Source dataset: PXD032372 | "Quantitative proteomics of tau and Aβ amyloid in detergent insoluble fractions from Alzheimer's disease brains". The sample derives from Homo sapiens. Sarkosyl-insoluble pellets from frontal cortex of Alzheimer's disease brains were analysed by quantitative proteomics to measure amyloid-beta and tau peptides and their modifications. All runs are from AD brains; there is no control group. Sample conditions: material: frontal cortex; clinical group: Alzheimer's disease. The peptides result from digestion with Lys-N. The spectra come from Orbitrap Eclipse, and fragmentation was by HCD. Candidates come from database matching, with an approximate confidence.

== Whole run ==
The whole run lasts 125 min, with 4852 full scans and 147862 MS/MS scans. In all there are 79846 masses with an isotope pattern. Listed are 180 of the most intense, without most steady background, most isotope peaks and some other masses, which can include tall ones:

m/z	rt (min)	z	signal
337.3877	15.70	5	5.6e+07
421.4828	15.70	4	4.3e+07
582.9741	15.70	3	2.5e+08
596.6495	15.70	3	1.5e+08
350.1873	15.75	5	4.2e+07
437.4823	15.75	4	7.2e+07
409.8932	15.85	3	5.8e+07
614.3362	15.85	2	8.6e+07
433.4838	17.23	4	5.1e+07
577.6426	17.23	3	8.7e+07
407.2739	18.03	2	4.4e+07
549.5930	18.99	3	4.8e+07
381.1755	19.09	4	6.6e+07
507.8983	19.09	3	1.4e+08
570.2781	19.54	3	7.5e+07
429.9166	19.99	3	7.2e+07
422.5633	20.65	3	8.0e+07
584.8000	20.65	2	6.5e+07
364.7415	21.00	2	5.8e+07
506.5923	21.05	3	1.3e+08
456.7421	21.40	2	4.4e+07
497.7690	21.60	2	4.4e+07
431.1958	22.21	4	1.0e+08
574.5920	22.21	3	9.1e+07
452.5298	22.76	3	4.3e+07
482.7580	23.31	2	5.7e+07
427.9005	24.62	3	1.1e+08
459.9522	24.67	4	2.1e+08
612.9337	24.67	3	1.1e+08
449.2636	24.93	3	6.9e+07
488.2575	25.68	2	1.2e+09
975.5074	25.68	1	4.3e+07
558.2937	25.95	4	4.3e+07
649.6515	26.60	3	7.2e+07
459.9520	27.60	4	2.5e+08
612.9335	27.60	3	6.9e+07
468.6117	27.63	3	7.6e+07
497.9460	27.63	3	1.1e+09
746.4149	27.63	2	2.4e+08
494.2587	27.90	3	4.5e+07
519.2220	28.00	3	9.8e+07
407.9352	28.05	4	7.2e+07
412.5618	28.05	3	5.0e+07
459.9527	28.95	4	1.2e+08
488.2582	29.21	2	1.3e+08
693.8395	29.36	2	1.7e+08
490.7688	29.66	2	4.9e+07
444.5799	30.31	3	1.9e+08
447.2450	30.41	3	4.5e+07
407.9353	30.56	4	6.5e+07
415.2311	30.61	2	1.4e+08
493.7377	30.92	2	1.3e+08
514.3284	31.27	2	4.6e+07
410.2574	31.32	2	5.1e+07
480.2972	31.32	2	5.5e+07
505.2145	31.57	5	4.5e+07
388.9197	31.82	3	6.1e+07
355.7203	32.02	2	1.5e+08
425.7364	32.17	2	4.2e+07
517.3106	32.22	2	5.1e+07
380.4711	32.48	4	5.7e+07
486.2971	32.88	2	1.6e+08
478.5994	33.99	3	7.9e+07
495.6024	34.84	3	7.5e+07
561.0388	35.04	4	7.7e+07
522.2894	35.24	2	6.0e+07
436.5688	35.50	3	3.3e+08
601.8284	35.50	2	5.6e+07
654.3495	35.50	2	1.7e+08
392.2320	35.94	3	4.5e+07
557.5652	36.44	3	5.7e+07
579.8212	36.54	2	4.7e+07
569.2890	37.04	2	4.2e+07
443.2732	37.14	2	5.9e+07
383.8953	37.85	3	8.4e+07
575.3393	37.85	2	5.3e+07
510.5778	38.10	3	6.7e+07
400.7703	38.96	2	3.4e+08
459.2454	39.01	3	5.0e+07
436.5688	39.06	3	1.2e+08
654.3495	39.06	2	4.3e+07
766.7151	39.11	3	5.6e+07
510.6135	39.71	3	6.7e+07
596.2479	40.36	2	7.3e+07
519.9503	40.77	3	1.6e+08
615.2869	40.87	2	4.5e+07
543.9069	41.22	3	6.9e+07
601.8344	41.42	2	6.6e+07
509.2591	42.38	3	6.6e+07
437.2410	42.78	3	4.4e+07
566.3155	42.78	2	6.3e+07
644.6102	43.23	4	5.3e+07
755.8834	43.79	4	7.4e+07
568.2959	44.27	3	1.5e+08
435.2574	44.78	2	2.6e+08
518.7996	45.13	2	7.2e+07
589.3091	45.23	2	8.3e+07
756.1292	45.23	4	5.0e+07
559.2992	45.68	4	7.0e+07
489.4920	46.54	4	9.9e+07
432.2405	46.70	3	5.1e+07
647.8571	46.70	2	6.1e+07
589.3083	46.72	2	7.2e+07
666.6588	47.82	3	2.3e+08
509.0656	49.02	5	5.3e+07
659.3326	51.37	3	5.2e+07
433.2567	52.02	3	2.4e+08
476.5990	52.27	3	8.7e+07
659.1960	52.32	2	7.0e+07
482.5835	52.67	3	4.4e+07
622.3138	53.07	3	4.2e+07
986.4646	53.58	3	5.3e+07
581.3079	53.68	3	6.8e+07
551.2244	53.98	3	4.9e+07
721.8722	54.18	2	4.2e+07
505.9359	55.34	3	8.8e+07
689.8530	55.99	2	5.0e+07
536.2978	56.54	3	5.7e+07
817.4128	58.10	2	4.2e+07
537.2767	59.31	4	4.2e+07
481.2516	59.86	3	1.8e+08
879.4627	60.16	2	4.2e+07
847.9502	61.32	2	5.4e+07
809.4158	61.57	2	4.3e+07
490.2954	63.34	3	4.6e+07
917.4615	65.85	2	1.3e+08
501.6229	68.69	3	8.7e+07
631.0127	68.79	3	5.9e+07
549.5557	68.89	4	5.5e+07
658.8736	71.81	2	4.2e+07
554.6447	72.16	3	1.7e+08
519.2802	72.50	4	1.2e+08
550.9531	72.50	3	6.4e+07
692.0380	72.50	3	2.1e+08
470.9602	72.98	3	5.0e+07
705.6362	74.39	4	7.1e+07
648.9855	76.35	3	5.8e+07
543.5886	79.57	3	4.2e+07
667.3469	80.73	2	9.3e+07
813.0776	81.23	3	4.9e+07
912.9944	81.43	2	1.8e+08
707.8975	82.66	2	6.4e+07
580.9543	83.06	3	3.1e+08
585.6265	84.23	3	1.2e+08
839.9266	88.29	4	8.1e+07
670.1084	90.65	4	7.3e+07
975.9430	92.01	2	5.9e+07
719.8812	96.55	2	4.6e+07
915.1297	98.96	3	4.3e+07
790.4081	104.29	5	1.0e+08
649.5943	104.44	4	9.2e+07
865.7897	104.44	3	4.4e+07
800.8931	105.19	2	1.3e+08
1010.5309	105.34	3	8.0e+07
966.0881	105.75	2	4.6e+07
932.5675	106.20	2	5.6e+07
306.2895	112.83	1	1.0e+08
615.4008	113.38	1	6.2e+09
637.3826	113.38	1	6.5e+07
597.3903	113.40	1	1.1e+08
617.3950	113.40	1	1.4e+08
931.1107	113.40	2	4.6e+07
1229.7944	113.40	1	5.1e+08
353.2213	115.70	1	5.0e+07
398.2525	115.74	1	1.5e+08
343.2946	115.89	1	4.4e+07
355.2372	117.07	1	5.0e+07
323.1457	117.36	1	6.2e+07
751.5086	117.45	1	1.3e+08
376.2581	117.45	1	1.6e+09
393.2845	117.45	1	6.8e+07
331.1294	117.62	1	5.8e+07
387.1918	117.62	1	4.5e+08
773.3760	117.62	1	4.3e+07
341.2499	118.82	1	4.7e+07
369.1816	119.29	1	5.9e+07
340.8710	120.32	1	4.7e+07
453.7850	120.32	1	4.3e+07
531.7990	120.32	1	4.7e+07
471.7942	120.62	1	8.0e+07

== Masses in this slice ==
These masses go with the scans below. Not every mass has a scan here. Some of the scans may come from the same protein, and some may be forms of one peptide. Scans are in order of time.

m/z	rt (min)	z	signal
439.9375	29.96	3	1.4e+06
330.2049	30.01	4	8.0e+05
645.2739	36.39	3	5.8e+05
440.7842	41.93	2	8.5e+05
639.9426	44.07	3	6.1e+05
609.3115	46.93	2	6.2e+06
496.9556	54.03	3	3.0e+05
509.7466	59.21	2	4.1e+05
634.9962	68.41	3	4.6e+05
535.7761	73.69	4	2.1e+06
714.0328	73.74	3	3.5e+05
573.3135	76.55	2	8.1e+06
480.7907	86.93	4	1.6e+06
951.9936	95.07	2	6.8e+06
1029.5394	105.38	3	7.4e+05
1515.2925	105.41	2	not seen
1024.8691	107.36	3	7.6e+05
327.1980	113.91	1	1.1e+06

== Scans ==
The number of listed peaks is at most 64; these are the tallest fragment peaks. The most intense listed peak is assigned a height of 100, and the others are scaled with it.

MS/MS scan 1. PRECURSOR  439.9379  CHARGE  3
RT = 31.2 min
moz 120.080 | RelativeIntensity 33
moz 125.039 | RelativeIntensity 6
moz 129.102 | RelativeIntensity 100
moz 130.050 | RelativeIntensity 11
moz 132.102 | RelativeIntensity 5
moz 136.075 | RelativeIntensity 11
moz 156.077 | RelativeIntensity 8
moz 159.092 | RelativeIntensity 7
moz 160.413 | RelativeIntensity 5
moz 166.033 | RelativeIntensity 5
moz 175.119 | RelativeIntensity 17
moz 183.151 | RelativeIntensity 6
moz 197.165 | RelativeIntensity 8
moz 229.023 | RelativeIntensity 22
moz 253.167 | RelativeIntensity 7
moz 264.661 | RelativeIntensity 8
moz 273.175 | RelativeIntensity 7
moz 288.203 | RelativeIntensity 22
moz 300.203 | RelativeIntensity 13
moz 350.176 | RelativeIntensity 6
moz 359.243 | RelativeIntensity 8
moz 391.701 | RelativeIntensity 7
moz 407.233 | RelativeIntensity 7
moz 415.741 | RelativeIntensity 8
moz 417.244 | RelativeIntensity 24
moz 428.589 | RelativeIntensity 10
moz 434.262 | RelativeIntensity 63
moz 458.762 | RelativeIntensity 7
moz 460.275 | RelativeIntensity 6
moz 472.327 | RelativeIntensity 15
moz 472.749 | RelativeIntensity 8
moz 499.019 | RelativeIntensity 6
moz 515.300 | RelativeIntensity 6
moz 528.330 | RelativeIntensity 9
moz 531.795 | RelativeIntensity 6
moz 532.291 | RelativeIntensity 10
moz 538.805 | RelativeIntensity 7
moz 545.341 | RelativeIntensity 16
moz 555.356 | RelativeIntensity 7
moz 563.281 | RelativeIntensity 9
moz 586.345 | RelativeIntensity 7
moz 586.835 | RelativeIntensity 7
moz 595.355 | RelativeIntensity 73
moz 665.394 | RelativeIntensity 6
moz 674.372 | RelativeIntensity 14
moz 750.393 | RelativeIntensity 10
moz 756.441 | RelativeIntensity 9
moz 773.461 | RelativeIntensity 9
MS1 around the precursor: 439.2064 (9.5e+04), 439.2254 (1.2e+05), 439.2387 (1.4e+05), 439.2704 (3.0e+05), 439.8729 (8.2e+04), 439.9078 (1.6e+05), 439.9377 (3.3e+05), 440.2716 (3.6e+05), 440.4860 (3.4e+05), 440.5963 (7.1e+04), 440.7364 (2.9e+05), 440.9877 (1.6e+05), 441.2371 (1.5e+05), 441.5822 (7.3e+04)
Shortlist:
1) KLRFVEKEIR - very strong
Source protein: V-type proton ATPase 116 kDa subunit a 1 (ATP6V0A1, Q93050)
Fragment assignments: immonium F (120.080); y1 (175.119); y4-NH3^2 (264.661); y4^2 (273.175); y2 (288.203); y3 (417.244); precursor-NH3^3 (434.262); b4-NH3 (528.330); int(RFVE) (532.291); y8^2 (538.805); y4 (545.341); y9-H2O^2 (586.345); y9-NH3^2 (586.835); y9^2 (595.355); y5 (674.372); b6-NH3 (756.441); b6 (773.461)

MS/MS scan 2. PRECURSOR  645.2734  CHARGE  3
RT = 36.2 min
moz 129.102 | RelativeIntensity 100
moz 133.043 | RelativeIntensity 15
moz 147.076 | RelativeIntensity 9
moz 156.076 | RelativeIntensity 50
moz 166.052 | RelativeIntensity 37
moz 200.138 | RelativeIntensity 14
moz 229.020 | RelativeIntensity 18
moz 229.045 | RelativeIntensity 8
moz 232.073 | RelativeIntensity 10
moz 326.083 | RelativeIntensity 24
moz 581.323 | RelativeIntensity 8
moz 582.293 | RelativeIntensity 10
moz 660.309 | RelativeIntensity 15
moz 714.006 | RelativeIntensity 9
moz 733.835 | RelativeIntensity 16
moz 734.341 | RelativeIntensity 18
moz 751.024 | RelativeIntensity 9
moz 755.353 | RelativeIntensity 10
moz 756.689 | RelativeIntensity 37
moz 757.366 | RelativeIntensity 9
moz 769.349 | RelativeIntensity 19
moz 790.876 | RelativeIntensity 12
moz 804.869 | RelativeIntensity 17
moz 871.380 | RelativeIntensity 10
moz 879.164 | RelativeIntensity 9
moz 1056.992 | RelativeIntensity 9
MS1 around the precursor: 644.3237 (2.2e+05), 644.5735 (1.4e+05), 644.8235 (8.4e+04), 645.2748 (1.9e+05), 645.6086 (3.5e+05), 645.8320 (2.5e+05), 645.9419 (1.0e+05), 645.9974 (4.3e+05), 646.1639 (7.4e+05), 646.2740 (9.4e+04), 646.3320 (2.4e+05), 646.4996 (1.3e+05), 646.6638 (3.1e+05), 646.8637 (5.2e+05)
Shortlist:
1) KLAEQAERYDDM(+15.99)AAC(+57.02)M(+15.99) - strong
Source protein: 14-3-3 protein zeta/delta (YWHAZ, P63104)
Fragment assignments: immonium C(cam) (133.043); y1 (166.052); y2 (326.083); b11^2 (660.309); b12^2 (733.835); b12^2 13C (734.341); b13^2 (769.349); b14^2 (804.869)

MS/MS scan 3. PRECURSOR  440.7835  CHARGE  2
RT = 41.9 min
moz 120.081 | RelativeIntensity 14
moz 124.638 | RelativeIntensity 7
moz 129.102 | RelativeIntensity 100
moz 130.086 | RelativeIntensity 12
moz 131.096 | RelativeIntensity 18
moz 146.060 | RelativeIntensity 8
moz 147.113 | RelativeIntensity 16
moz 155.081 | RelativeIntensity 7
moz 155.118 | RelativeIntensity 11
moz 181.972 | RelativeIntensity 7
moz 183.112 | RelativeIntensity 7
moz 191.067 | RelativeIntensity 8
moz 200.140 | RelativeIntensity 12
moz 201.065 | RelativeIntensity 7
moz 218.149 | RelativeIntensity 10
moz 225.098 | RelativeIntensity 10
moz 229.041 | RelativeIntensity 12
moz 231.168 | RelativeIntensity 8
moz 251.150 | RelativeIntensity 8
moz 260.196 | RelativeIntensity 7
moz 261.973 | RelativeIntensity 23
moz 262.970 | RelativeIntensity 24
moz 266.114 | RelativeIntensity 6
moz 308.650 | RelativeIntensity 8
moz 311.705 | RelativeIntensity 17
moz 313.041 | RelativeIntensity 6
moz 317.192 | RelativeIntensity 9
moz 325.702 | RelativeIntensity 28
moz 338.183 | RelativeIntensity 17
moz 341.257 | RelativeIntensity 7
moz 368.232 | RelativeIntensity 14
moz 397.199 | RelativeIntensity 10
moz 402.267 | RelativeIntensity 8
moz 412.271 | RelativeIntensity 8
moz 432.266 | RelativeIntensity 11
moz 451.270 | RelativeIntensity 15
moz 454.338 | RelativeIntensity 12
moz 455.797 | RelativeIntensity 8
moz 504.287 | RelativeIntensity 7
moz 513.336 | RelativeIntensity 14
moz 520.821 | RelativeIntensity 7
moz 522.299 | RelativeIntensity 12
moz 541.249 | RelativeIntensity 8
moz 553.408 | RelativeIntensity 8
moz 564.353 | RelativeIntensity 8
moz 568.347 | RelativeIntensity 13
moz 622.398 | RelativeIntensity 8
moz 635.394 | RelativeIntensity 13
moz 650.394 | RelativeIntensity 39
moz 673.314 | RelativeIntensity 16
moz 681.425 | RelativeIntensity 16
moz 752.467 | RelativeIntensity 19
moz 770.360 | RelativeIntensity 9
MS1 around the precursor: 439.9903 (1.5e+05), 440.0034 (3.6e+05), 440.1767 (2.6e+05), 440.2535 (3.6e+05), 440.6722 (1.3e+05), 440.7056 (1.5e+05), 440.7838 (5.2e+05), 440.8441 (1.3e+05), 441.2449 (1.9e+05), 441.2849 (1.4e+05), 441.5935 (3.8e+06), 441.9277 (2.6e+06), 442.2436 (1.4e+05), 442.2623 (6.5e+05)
Shortlist:
1) KAILSHLV - very strong
Source protein: DmX-like protein 2 (DMXL2, Q8TDJ6) (or a close relative)
Fragment assignments: b2-NH3 (183.112); b2 (200.140); y2 (231.168); b6-NH3^2 (317.192); b6^2 (325.702); int(LSH) (338.183); y3 (368.232); precursor-NH3^2 (432.266); b5 (513.336); y5 (568.347); a6 (622.398); b6 (650.394); y6 (681.425); y7 (752.467)

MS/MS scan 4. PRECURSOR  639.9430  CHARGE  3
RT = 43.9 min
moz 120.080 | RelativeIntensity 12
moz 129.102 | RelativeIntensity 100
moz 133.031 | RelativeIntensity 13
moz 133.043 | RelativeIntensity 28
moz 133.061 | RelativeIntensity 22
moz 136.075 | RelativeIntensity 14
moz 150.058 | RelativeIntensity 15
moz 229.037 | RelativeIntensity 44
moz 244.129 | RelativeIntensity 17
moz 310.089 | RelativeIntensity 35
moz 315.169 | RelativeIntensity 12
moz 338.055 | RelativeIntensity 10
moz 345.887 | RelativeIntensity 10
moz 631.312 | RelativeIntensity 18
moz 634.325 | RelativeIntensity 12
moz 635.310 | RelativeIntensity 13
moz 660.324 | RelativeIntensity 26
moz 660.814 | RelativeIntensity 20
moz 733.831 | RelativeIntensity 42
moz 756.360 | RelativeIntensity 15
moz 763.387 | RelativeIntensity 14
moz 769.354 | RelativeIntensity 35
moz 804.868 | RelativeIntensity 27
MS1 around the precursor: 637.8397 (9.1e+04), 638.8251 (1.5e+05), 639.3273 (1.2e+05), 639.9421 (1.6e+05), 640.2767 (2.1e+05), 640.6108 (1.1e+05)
Against scan 2, the neutral mass is about 15.99 Da lighter. Shared peaks include that scan's b11^2, b12^2, b13^2 and b14^2. Moved by the same mass: scan 2's y1 to 150.058, y2 to 310.089.
Shortlist:
1) KLAEQAERYDDM(+15.99)AAC(+57.02)M - strong
Source protein: 14-3-3 protein zeta/delta (YWHAZ, P63104)
Fragment assignments: immonium C(cam) (133.043); immonium Y (136.075); y1 (150.058); y2 (310.089); b11^2 (660.324); b12^2 (733.831); b13^2 (769.354); b14^2 (804.868)

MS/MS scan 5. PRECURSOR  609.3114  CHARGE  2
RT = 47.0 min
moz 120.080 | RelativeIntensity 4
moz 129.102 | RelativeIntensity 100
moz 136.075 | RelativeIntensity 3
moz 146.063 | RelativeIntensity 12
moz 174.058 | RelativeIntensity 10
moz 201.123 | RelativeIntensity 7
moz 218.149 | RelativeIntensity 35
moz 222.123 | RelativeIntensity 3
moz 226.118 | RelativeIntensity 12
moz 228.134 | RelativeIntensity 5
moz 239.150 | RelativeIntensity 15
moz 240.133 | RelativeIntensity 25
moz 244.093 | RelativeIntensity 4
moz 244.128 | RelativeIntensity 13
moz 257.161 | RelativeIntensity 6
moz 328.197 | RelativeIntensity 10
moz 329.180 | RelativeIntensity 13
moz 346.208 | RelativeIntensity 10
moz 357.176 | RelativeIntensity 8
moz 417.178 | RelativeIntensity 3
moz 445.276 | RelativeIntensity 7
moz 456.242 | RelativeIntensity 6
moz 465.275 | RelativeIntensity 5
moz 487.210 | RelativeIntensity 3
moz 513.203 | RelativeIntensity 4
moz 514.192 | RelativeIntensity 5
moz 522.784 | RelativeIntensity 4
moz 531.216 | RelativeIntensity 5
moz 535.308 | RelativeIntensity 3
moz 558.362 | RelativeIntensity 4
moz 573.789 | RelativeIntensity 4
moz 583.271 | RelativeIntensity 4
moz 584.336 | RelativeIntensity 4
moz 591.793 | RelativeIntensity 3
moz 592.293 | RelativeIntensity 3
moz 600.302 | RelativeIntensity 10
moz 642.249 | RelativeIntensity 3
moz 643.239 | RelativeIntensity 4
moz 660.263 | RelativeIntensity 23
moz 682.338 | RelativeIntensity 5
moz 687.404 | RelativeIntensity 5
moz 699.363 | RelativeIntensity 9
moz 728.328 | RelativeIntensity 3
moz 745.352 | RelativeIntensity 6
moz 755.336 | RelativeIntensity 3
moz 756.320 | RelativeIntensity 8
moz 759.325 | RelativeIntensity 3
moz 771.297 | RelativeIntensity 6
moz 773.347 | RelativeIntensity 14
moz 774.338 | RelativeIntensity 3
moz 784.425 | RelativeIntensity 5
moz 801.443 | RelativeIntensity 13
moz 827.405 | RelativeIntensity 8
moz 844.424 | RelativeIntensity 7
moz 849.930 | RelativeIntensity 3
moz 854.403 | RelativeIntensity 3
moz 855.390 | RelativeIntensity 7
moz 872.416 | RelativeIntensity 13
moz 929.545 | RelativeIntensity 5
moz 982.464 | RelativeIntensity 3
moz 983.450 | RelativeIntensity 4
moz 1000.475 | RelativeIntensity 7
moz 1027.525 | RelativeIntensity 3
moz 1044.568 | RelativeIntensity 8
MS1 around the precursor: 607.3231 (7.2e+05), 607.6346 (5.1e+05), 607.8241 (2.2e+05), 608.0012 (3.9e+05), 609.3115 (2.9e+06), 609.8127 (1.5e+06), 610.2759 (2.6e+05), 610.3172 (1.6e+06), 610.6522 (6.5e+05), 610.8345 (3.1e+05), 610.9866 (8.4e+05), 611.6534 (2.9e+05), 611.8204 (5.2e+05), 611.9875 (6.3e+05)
Shortlist:
1) (+42.01)-MDKNELVQKA - very strong
Source protein: 14-3-3 protein zeta/delta (YWHAZ, P63104)
Fragment assignments: a1 (146.063); b1 (174.058); y2-NH3 (201.123); y2 (218.149); int(VQ) (228.134); int(NE) (244.093); int(DK) (244.128); int(QK) (257.161); y3-H2O (328.197); y3-NH3 (329.180); y3 (346.208); int(NEL) (357.176); b3 (417.178); y4 (445.276); int(NELV) (456.242); y8^2 (465.275); int(DKNE) (487.210); b4-H2O (513.203); b4-NH3 (514.192); y9^2 (522.784); b4 (531.216); y5 (558.362); precursor-H2O^2 (600.302); b5-H2O (642.249); b5-NH3 (643.239); b5 (660.263); y6 (687.404); a6 (745.352); b6-H2O (755.336); b6-NH3 (756.320); b6 (773.347); y7-NH3 (784.425); y7 (801.443); a7 (844.424); b7-H2O (854.403); b7-NH3 (855.390); b7 (872.416); y8 (929.545); b8-H2O (982.464); b8-NH3 (983.450); b8 (1000.475); y9-NH3 (1027.525); y9 (1044.568)

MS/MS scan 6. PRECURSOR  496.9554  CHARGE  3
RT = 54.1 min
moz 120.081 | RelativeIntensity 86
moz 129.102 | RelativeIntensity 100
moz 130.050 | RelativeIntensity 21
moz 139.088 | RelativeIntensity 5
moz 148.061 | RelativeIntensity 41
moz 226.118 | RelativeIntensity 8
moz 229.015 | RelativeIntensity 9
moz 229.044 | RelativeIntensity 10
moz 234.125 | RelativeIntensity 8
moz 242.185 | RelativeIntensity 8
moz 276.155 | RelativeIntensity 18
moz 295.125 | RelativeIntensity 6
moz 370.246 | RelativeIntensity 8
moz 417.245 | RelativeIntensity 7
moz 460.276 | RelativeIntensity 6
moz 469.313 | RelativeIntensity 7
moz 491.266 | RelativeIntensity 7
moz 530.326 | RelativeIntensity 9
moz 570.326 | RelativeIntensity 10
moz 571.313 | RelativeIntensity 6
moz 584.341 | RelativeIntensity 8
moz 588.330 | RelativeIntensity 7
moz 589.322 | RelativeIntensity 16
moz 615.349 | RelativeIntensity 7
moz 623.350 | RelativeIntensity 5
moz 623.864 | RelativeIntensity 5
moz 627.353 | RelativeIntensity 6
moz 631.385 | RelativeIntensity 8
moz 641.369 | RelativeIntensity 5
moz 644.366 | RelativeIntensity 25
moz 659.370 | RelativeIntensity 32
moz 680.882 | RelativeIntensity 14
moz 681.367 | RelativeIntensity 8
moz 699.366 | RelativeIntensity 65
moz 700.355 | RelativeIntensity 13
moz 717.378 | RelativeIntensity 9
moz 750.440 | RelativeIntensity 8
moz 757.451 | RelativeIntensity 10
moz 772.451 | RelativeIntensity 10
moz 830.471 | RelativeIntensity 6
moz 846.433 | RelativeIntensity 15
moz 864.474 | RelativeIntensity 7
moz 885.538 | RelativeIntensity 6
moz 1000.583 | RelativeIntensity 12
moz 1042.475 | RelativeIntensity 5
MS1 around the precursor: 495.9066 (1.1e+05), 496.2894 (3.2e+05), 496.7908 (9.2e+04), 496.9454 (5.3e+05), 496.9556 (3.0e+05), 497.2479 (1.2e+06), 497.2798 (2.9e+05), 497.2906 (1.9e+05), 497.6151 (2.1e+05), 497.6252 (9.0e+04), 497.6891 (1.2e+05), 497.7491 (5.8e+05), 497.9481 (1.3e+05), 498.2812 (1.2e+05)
Shortlist:
1) KNFVDKINLIER - very strong
Source protein: DmX-like protein 2 (DMXL2, Q8TDJ6)
Fragment assignments: immonium F (120.081); b2-NH3 (226.118); y3 (417.245); y4 (530.326); b10-H2O^2 (584.341); y10-NH3^2 (615.349); y10^2 (623.864); y5-NH3 (627.353); y5 (644.366); y11^2 (680.882); y6 (757.451); y7 (885.538); y8 (1000.583)
Probably mixed in: KAGLVDDFE, charge 2, m/z 497.25; its peaks: y1 (148.061); b4 (370.246); b5 (469.313); b7 (699.366); b8 (846.433)

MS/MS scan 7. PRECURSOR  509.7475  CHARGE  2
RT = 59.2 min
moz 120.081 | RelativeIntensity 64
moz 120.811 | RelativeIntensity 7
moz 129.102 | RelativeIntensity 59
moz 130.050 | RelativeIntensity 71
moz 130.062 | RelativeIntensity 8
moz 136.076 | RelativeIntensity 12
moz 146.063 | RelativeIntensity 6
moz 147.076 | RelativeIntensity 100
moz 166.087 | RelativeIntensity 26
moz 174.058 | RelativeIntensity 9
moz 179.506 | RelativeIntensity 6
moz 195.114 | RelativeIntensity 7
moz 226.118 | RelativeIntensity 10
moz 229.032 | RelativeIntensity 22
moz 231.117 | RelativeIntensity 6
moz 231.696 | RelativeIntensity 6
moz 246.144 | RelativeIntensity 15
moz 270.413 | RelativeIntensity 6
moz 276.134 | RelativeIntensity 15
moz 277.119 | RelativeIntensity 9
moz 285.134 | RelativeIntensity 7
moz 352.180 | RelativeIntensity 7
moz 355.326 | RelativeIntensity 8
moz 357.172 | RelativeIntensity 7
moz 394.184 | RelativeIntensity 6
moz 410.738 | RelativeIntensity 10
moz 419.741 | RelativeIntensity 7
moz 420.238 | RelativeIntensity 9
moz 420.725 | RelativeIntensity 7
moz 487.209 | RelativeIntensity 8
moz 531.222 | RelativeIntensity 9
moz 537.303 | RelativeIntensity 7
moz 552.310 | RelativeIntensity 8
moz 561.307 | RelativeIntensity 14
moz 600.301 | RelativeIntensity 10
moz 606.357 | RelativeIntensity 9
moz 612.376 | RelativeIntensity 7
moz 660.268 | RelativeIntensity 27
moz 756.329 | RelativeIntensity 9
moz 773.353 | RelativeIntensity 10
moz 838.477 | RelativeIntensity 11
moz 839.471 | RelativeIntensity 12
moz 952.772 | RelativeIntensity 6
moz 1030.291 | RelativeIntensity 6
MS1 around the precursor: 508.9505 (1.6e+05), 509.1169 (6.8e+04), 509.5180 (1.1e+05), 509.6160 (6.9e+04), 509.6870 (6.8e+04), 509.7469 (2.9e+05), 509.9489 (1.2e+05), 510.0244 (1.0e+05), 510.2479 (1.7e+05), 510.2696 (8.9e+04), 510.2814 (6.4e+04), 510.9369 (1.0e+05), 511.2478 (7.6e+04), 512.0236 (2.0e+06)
Against scan 5, this peptide measures about 199.13 Da lighter. Shared peaks include scan 5's b1, b4, b5 and b6. Shifted by that mass: that scan's y3 to 147.076 (y1 here), y4 to 246.144 (y2 here).
Shortlist:
1) (+42.01)-MDKNELVQ - very strong
Source protein: 14-3-3 protein zeta/delta (YWHAZ, P63104)
Fragment assignments: y1-NH3 (130.050); a1 (146.063); y1 (147.076); b1 (174.058); y2 (246.144); b4 (531.222); b5 (660.268); b6-NH3 (756.329); b6 (773.353)

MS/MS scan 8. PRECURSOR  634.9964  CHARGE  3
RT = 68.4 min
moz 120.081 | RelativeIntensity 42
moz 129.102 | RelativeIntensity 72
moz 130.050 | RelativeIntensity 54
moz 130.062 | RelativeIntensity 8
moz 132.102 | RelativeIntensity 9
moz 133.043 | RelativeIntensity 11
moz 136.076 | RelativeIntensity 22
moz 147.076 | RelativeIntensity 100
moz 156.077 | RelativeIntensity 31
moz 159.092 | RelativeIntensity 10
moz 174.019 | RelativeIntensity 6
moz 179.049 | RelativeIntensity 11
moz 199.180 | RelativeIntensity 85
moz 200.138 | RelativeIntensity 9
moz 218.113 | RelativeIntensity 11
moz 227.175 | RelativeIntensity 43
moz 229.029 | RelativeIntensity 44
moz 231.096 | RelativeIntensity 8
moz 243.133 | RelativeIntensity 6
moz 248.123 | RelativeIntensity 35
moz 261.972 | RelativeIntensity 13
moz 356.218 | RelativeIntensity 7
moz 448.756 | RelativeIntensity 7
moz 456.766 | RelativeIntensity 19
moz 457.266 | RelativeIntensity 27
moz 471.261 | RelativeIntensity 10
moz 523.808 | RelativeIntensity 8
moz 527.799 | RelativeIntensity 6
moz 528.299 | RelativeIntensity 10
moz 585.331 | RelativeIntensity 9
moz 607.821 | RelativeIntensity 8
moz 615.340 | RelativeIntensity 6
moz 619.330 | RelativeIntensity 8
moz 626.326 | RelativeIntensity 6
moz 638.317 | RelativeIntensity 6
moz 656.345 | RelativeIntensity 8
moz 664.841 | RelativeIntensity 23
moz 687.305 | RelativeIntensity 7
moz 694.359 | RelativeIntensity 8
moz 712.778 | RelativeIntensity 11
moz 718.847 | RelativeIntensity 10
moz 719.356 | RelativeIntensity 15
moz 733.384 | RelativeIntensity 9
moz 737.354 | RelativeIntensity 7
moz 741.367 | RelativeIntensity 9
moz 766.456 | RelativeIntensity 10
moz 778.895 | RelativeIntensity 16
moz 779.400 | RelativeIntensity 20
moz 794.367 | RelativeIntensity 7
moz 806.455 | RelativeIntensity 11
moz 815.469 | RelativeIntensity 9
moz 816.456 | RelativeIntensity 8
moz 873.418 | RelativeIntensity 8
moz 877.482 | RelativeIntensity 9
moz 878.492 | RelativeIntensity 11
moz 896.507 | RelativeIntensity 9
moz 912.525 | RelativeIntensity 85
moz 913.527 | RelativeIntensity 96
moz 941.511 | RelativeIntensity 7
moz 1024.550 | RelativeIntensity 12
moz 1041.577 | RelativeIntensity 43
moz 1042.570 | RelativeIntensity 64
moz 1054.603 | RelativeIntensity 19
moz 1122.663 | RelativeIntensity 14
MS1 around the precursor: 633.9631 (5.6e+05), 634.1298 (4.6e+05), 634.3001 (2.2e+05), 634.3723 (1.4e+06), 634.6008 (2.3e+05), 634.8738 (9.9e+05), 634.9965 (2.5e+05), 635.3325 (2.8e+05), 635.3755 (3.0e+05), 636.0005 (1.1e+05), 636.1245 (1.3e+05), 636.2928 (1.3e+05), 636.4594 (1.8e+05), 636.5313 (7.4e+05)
Shortlist:
1) KAIYHTLNLC(+57.02)NIDVTQ - very strong
Source protein: V-type proton ATPase 116 kDa subunit a 1 (ATP6V0A1, Q93050)
Fragment assignments: y1-NH3 (130.050); immonium C(cam) (133.043); immonium Y (136.076); y1 (147.076); b2 (200.138); y2-NH3 (231.096); y2 (248.123); b8^2 (471.261); b9^2 (527.799); b10^2 (607.821); b11^2 (664.841); b13^2 (778.895); b13^2 13C (779.400); a8 (913.527); b8 (941.511); b9 (1054.603)

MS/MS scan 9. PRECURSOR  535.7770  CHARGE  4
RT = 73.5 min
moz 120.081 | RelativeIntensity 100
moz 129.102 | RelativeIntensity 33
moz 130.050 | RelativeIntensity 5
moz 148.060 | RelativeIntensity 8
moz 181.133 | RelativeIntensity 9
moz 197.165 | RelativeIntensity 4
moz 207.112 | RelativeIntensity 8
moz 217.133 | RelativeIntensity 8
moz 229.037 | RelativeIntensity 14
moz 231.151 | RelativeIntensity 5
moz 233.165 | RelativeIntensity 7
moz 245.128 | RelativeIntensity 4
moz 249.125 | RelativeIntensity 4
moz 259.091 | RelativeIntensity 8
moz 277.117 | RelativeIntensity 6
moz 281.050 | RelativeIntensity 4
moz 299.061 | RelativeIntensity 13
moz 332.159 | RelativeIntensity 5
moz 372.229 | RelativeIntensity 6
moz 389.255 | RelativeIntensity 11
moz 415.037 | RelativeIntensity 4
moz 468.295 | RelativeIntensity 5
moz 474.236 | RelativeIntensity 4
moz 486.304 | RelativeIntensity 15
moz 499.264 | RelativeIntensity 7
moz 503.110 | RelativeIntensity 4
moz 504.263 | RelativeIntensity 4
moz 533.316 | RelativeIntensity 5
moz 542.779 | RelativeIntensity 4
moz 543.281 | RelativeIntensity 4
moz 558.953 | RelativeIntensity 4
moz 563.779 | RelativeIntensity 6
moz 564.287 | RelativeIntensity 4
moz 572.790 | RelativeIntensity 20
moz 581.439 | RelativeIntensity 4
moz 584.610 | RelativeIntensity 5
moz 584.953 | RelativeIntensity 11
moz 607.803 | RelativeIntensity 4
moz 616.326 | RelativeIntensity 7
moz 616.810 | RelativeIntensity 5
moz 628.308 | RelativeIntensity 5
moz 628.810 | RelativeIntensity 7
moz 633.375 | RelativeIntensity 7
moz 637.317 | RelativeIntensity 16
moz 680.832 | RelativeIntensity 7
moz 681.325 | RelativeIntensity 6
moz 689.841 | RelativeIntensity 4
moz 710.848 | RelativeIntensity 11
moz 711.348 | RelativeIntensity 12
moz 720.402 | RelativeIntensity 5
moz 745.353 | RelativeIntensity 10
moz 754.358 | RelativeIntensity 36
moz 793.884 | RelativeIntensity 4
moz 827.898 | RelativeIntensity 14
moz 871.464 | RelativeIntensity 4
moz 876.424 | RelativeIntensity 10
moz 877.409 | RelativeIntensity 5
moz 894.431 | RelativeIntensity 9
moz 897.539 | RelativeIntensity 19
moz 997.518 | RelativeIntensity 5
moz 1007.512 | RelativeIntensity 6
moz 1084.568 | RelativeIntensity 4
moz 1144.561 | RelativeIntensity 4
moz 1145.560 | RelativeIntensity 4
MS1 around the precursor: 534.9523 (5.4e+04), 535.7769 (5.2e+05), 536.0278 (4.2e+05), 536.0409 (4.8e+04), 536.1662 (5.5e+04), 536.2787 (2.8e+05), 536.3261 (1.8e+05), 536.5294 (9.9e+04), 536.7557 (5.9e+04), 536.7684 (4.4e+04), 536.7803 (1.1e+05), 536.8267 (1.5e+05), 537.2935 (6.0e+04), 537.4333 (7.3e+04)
Shortlist:
1) KFLPFSFEHIREGKFEE - very strong
Source protein: V-type proton ATPase 116 kDa subunit a 1 (ATP6V0A1, Q93050)
Fragment assignments: immonium F (120.081); y1-H2O (130.050); y1 (148.060); int(PF-CO) (217.133); int(PF) (245.128); int(FE-CO) (249.125); y2-H2O (259.091); int(FE) (277.117); int(PFS) (332.159); b3-NH3 (372.229); b3 (389.255); b4-H2O (468.295); y11^3 (474.236); b4 (486.304); y8^2 (504.263); y9-H2O^2 (563.779); y9-NH3^2 (564.287); y9^2 (572.790); y14^3 (584.610); y10-H2O^2 (628.308); y10-NH3^2 (628.810); b5 (633.375); y10^2 (637.317); y11^2 (710.848); y11^2 13C (711.348); b6 (720.402); y12-H2O^2 (745.353); y12^2 (754.358); y13^2 (827.898); y14^2 (876.424); y7-NH3 (877.409); y7 (894.431); y8 (1007.512); y9 (1144.561); y9 13C (1145.560)

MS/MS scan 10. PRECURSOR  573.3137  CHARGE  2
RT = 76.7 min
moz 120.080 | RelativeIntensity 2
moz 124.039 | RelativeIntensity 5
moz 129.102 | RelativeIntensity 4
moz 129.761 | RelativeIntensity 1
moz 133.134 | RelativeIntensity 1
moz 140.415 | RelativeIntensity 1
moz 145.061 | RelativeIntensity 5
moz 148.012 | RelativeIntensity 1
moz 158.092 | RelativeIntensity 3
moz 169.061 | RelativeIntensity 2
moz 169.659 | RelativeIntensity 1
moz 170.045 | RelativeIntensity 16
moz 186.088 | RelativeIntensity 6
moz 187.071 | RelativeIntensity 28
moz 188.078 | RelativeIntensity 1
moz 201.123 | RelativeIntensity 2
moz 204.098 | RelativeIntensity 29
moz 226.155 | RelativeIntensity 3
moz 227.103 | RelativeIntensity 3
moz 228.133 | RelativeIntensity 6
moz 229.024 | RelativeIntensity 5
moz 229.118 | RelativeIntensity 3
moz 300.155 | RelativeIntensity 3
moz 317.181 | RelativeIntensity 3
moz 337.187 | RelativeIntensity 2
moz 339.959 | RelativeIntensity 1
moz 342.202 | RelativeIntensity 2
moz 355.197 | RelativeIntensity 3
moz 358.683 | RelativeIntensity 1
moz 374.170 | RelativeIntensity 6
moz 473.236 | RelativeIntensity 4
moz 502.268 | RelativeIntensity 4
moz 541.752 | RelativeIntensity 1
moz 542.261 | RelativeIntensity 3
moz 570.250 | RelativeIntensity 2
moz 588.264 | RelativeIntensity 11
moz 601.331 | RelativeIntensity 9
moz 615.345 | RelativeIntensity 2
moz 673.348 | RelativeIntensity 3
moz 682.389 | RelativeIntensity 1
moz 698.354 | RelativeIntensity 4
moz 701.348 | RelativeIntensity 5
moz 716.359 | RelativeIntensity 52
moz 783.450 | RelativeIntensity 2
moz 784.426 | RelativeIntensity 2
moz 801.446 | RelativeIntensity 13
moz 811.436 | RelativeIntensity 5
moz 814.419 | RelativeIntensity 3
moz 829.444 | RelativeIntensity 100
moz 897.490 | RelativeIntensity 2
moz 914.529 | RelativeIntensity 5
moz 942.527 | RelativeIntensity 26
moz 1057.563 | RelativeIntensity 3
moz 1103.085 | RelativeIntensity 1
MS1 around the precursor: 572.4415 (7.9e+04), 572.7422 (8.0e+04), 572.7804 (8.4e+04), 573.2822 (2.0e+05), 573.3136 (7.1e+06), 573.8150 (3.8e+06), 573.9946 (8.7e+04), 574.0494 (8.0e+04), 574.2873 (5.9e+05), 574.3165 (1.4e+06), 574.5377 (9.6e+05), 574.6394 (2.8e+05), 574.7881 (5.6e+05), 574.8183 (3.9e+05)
Shortlist:
1) KPEFVDIINA - very strong
Source protein: Triosephosphate isomerase (TPI1, P60174)
Fragment assignments: immonium F (120.080); y2-H2O (186.088); y2-NH3 (187.071); int(DI-CO) (201.123); y2 (204.098); b2 (226.155); int(PE) (227.103); int(IN) (228.133); int(DI) (229.118); y3-NH3 (300.155); y3 (317.181); b3-H2O (337.187); int(DII) (342.202); b3 (355.197); b6^2 (358.683); int(PEF) (374.170); int(PEFV) (473.236); b4 (502.268); int(PEFVD) (588.264); b5 (601.331); b6-H2O (698.354); int(PEFVDI) (701.348); b6 (716.359); a7 (801.446); b7-H2O (811.436); b7 (829.444); a8 (914.529); b8 (942.527)

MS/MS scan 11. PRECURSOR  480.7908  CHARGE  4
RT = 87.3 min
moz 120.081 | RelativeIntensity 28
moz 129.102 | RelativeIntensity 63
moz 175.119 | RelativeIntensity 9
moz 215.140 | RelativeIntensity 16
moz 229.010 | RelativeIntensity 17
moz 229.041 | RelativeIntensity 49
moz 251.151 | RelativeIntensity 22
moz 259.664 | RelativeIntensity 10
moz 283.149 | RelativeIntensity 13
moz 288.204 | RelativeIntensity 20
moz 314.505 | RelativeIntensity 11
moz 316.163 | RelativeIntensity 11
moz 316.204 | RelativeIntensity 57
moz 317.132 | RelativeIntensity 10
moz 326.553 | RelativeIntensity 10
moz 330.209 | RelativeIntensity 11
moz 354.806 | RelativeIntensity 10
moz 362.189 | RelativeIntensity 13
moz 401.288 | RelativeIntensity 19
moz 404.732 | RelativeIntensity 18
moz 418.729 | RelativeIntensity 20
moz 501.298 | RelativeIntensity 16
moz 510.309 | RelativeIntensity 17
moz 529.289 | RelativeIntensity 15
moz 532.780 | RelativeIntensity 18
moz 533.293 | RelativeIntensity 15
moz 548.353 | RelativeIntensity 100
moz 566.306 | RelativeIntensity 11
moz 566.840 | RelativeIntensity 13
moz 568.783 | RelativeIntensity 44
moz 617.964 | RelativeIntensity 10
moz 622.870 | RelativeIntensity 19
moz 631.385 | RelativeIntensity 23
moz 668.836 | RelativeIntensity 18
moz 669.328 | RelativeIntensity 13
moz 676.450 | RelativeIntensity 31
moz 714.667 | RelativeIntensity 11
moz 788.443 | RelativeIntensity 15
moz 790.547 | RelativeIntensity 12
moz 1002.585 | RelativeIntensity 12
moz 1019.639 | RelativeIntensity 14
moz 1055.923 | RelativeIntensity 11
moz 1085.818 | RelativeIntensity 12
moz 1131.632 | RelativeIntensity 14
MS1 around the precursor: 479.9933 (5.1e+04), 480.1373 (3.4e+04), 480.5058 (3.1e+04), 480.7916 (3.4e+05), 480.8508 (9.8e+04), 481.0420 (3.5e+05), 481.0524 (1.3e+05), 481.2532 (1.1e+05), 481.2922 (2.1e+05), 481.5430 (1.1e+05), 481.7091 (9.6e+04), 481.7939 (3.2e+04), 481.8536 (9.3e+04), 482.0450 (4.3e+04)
Shortlist:
1) KRNFLELTELKFILR - very strong
Source protein: V-type proton ATPase 116 kDa subunit a 1 (ATP6V0A1, Q93050)
Fragment assignments: immonium F (120.081); y1 (175.119); y2 (288.204); b5^2 (330.209); y3 (401.288); y8^2 (510.309); b4-NH3 (529.289); y4 (548.353); b9^2 (566.306); y10-NH3^2 (622.870); y10^2 (631.385); y5 (676.450); b6 (788.443); b8 (1002.585); y8 (1019.639); b9 (1131.632)

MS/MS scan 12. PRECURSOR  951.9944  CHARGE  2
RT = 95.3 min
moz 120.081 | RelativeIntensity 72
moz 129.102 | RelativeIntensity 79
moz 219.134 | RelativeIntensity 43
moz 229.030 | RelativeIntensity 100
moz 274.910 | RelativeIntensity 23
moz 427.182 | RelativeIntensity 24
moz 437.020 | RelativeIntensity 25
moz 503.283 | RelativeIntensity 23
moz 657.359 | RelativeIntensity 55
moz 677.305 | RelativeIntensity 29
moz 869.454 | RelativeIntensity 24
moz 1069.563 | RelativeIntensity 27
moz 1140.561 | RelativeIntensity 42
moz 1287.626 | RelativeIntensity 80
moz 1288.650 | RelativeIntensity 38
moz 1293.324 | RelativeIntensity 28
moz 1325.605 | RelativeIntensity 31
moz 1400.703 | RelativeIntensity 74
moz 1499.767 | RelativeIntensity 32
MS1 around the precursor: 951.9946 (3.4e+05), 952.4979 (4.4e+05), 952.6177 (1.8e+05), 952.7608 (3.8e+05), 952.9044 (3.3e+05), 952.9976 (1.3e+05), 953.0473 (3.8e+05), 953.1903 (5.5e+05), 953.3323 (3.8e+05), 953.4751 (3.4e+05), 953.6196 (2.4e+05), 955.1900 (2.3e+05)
Shortlist:
1) KELASQPDVDGFLVGGASL - strong
Source protein: Triosephosphate isomerase (TPI1, P60174)
Fragment assignments: immonium F (120.081); y2 (219.134); int(PDVD) (427.182); y6 (503.283); b6 (657.359); b8 (869.454); b11 (1140.561); b12 (1287.626); b13 (1400.703); b14 (1499.767)

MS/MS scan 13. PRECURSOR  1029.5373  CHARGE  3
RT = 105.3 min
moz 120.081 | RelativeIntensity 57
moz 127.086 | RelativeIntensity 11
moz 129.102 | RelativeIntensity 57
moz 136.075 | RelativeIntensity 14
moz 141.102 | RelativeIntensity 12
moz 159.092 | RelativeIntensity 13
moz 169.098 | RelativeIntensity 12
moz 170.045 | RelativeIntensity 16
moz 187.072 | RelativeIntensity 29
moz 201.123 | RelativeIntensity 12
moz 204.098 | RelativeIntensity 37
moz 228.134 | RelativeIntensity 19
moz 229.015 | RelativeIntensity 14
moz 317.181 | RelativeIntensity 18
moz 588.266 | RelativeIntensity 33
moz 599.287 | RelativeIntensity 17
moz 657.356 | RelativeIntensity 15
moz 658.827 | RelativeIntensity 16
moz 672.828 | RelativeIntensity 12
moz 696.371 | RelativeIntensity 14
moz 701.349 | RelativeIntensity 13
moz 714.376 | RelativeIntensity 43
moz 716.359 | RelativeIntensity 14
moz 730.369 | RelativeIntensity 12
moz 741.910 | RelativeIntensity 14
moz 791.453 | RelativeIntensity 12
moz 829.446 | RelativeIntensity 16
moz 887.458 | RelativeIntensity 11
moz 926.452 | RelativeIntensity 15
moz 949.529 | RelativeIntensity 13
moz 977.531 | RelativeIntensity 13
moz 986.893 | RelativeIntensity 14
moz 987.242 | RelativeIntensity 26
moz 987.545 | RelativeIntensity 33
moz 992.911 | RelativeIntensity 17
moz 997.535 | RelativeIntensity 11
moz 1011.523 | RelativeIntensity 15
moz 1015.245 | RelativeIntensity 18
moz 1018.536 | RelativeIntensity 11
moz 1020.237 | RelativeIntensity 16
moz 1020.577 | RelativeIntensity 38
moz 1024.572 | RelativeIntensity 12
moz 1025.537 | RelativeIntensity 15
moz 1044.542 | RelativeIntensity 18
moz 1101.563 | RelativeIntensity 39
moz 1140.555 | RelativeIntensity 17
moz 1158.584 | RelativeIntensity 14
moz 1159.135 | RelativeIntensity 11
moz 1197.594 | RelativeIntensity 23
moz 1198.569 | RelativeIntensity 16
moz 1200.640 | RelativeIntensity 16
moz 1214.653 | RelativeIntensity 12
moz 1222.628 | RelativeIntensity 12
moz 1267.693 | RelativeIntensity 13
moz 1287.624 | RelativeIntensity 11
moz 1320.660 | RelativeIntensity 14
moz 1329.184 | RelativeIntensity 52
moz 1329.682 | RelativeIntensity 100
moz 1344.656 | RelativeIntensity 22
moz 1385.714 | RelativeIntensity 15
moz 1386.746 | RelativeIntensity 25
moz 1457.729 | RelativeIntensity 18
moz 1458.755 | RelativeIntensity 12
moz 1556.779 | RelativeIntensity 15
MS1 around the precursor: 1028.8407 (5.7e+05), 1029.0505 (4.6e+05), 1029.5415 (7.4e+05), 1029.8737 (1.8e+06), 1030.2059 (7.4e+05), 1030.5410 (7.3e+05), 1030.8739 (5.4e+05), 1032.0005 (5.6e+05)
Shortlist:
1) KE(+57.02)LASQPDVDGFLVGGASLKPEFVDIINA - very weak
2) (+57.02)-KELASQPDVDGFLVGGASLKPEFVDIINA - very weak
Source protein: Triosephosphate isomerase (TPI1, P60174), if the peptide is right
Fragment assignments under the best match: immonium F (120.081); y2-NH3 (187.072); y2 (204.098); y3 (317.181); int(PEFVD) (588.266); b11^2 (599.287); b12^2 (672.828); b6-H2O (696.371); int(PEFVDI) (701.349); b6 (714.376); b8 (926.452); a9 (997.535); b9 (1025.537); b10 (1140.555); b11 (1197.594); b25-NH3^2 (1320.660); b25^2 (1329.184); b25^2 13C (1329.682); b12 (1344.656); b26^2 (1385.714); y27^2 (1386.746); b13 (1457.729); b14 (1556.779)

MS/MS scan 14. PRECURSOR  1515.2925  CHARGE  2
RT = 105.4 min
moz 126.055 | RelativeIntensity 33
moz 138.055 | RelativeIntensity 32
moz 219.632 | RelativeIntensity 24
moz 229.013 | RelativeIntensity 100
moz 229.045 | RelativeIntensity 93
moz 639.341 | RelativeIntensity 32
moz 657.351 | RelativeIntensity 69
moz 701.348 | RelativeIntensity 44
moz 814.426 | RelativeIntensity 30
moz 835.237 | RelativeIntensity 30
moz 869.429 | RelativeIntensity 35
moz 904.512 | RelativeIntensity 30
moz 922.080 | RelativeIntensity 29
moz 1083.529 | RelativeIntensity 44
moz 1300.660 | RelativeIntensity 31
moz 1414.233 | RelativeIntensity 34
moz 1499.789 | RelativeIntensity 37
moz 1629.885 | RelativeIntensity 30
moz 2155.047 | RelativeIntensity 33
Relative to scan 12, this peptide measures about 1126.60 Da heavier. Recurring here: that scan's b6 and b14. Moved by the same mass: scan 12's y6 to 1629.885 (y16 here).
Shortlist:
1) KELASQPDVDGFLVGGASLKPEFVDIINA - weak
Source protein: Triosephosphate isomerase (TPI1, P60174), if the peptide is right
Fragment assignments: b6-H2O (639.341); b6 (657.351); int(PEFVDI) (701.348); b8 (869.429); b10 (1083.529); b25^2 (1300.660); b14 (1499.789); y16 (1629.885)

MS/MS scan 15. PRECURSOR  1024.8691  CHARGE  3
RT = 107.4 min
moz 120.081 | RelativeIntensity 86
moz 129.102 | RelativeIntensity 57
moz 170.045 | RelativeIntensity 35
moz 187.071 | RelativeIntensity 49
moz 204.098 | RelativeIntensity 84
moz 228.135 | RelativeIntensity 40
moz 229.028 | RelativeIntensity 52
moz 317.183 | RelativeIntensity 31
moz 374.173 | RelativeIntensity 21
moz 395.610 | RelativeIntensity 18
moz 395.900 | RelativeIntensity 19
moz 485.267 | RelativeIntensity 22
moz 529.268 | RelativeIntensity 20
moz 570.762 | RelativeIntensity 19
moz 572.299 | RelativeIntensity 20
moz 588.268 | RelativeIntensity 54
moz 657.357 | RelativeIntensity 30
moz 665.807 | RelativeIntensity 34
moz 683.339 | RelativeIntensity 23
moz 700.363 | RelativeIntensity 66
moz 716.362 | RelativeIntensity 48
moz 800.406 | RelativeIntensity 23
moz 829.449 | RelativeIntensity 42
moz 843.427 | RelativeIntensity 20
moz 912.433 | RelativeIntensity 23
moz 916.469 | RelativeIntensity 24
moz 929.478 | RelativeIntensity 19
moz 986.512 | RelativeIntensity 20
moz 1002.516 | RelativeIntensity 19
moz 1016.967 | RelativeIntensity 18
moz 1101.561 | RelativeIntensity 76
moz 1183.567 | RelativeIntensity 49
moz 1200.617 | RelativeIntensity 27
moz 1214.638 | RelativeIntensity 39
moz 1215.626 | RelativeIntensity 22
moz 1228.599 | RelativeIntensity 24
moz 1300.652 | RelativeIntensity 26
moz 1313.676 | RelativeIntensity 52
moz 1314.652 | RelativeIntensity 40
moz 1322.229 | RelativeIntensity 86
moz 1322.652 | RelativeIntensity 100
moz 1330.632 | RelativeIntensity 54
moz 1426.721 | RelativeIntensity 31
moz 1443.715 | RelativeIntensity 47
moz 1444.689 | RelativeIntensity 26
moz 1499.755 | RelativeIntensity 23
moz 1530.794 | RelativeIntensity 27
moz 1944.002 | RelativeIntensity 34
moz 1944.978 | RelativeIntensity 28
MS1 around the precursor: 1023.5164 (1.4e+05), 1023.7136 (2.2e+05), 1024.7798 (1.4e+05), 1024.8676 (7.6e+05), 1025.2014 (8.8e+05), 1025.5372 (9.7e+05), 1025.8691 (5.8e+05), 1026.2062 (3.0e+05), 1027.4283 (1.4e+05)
Shortlist:
1) (+43.01)-KELASQPDVDGFLVGGASLKPEFVDIINA - very weak
Source protein: Triosephosphate isomerase (TPI1, P60174), if the peptide is right
Fragment assignments: immonium F (120.081); y2-NH3 (187.071); y2 (204.098); y3 (317.183); int(PEF) (374.173); b4 (485.267); b5 (572.299); int(PEFVD) (588.268); b12^2 (665.807); b6-NH3 (683.339); b6 (700.363); b15^2 (800.406); b8 (912.433); b11 (1183.567); b25-NH3^2 (1313.676); b12 (1330.632); b27-NH3^2 (1426.721); b13 (1443.715); y15 (1530.794)

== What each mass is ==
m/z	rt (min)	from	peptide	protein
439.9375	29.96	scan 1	KLRFVEKEIR	ATP6V0A1
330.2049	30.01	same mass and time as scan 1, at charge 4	KLRFVEKEIR	ATP6V0A1
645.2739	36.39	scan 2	KLAEQAERYDDM(+15.99)AAC(+57.02)M(+15.99)	YWHAZ
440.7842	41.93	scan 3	KAILSHLV	DMXL2 (or a close relative)
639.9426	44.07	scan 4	KLAEQAERYDDM(+15.99)AAC(+57.02)M	YWHAZ
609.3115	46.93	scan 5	(+42.01)-MDKNELVQKA	YWHAZ
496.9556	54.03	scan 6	KNFVDKINLIER	DMXL2
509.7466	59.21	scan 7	(+42.01)-MDKNELVQ	YWHAZ
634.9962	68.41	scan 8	KAIYHTLNLC(+57.02)NIDVTQ	ATP6V0A1
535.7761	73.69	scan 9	KFLPFSFEHIREGKFEE	ATP6V0A1
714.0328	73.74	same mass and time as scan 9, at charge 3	KFLPFSFEHIREGKFEE	ATP6V0A1
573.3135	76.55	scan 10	KPEFVDIINA	TPI1
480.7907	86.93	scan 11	KRNFLELTELKFILR	ATP6V0A1
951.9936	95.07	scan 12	KELASQPDVDGFLVGGASL	TPI1
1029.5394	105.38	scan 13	KE(+57.02)LASQPDVDGFLVGGASLKPEFVDIINA (only a guess)	TPI1, if the peptide is right
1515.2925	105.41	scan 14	KELASQPDVDGFLVGGASLKPEFVDIINA (uncertain)	TPI1, if the peptide is right
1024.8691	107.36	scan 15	(+43.01)-KELASQPDVDGFLVGGASLKPEFVDIINA (only a guess)	TPI1, if the peptide is right
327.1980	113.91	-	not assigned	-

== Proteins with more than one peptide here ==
- Scans 1, 8, 9 and 11: 4 peptides of V-type proton ATPase 116 kDa subunit a 1 (ATP6V0A1, Q93050). These scans cover residues 64-73, 119-133, 301-316 and 821-837 of its 837 residues.
- Scans 2, 4, 5 and 7: 3 peptides of 14-3-3 protein zeta/delta (YWHAZ, P63104). These scans cover residues 1-26 of its 245 residues.
- Scans 3 and 6: 2 peptides of DmX-like protein 2 (DMXL2, Q8TDJ6). These scans cover residues 1365-1372 and 1871-1882 of its 3036 residues. 1 of the peptides could also come from a close relative.
- Scans 10 and 12: 2 peptides of Triosephosphate isomerase (TPI1, P60174). These scans cover residues 219-247 of its 249 residues. Scans 13, 14 and 15 may belong here too.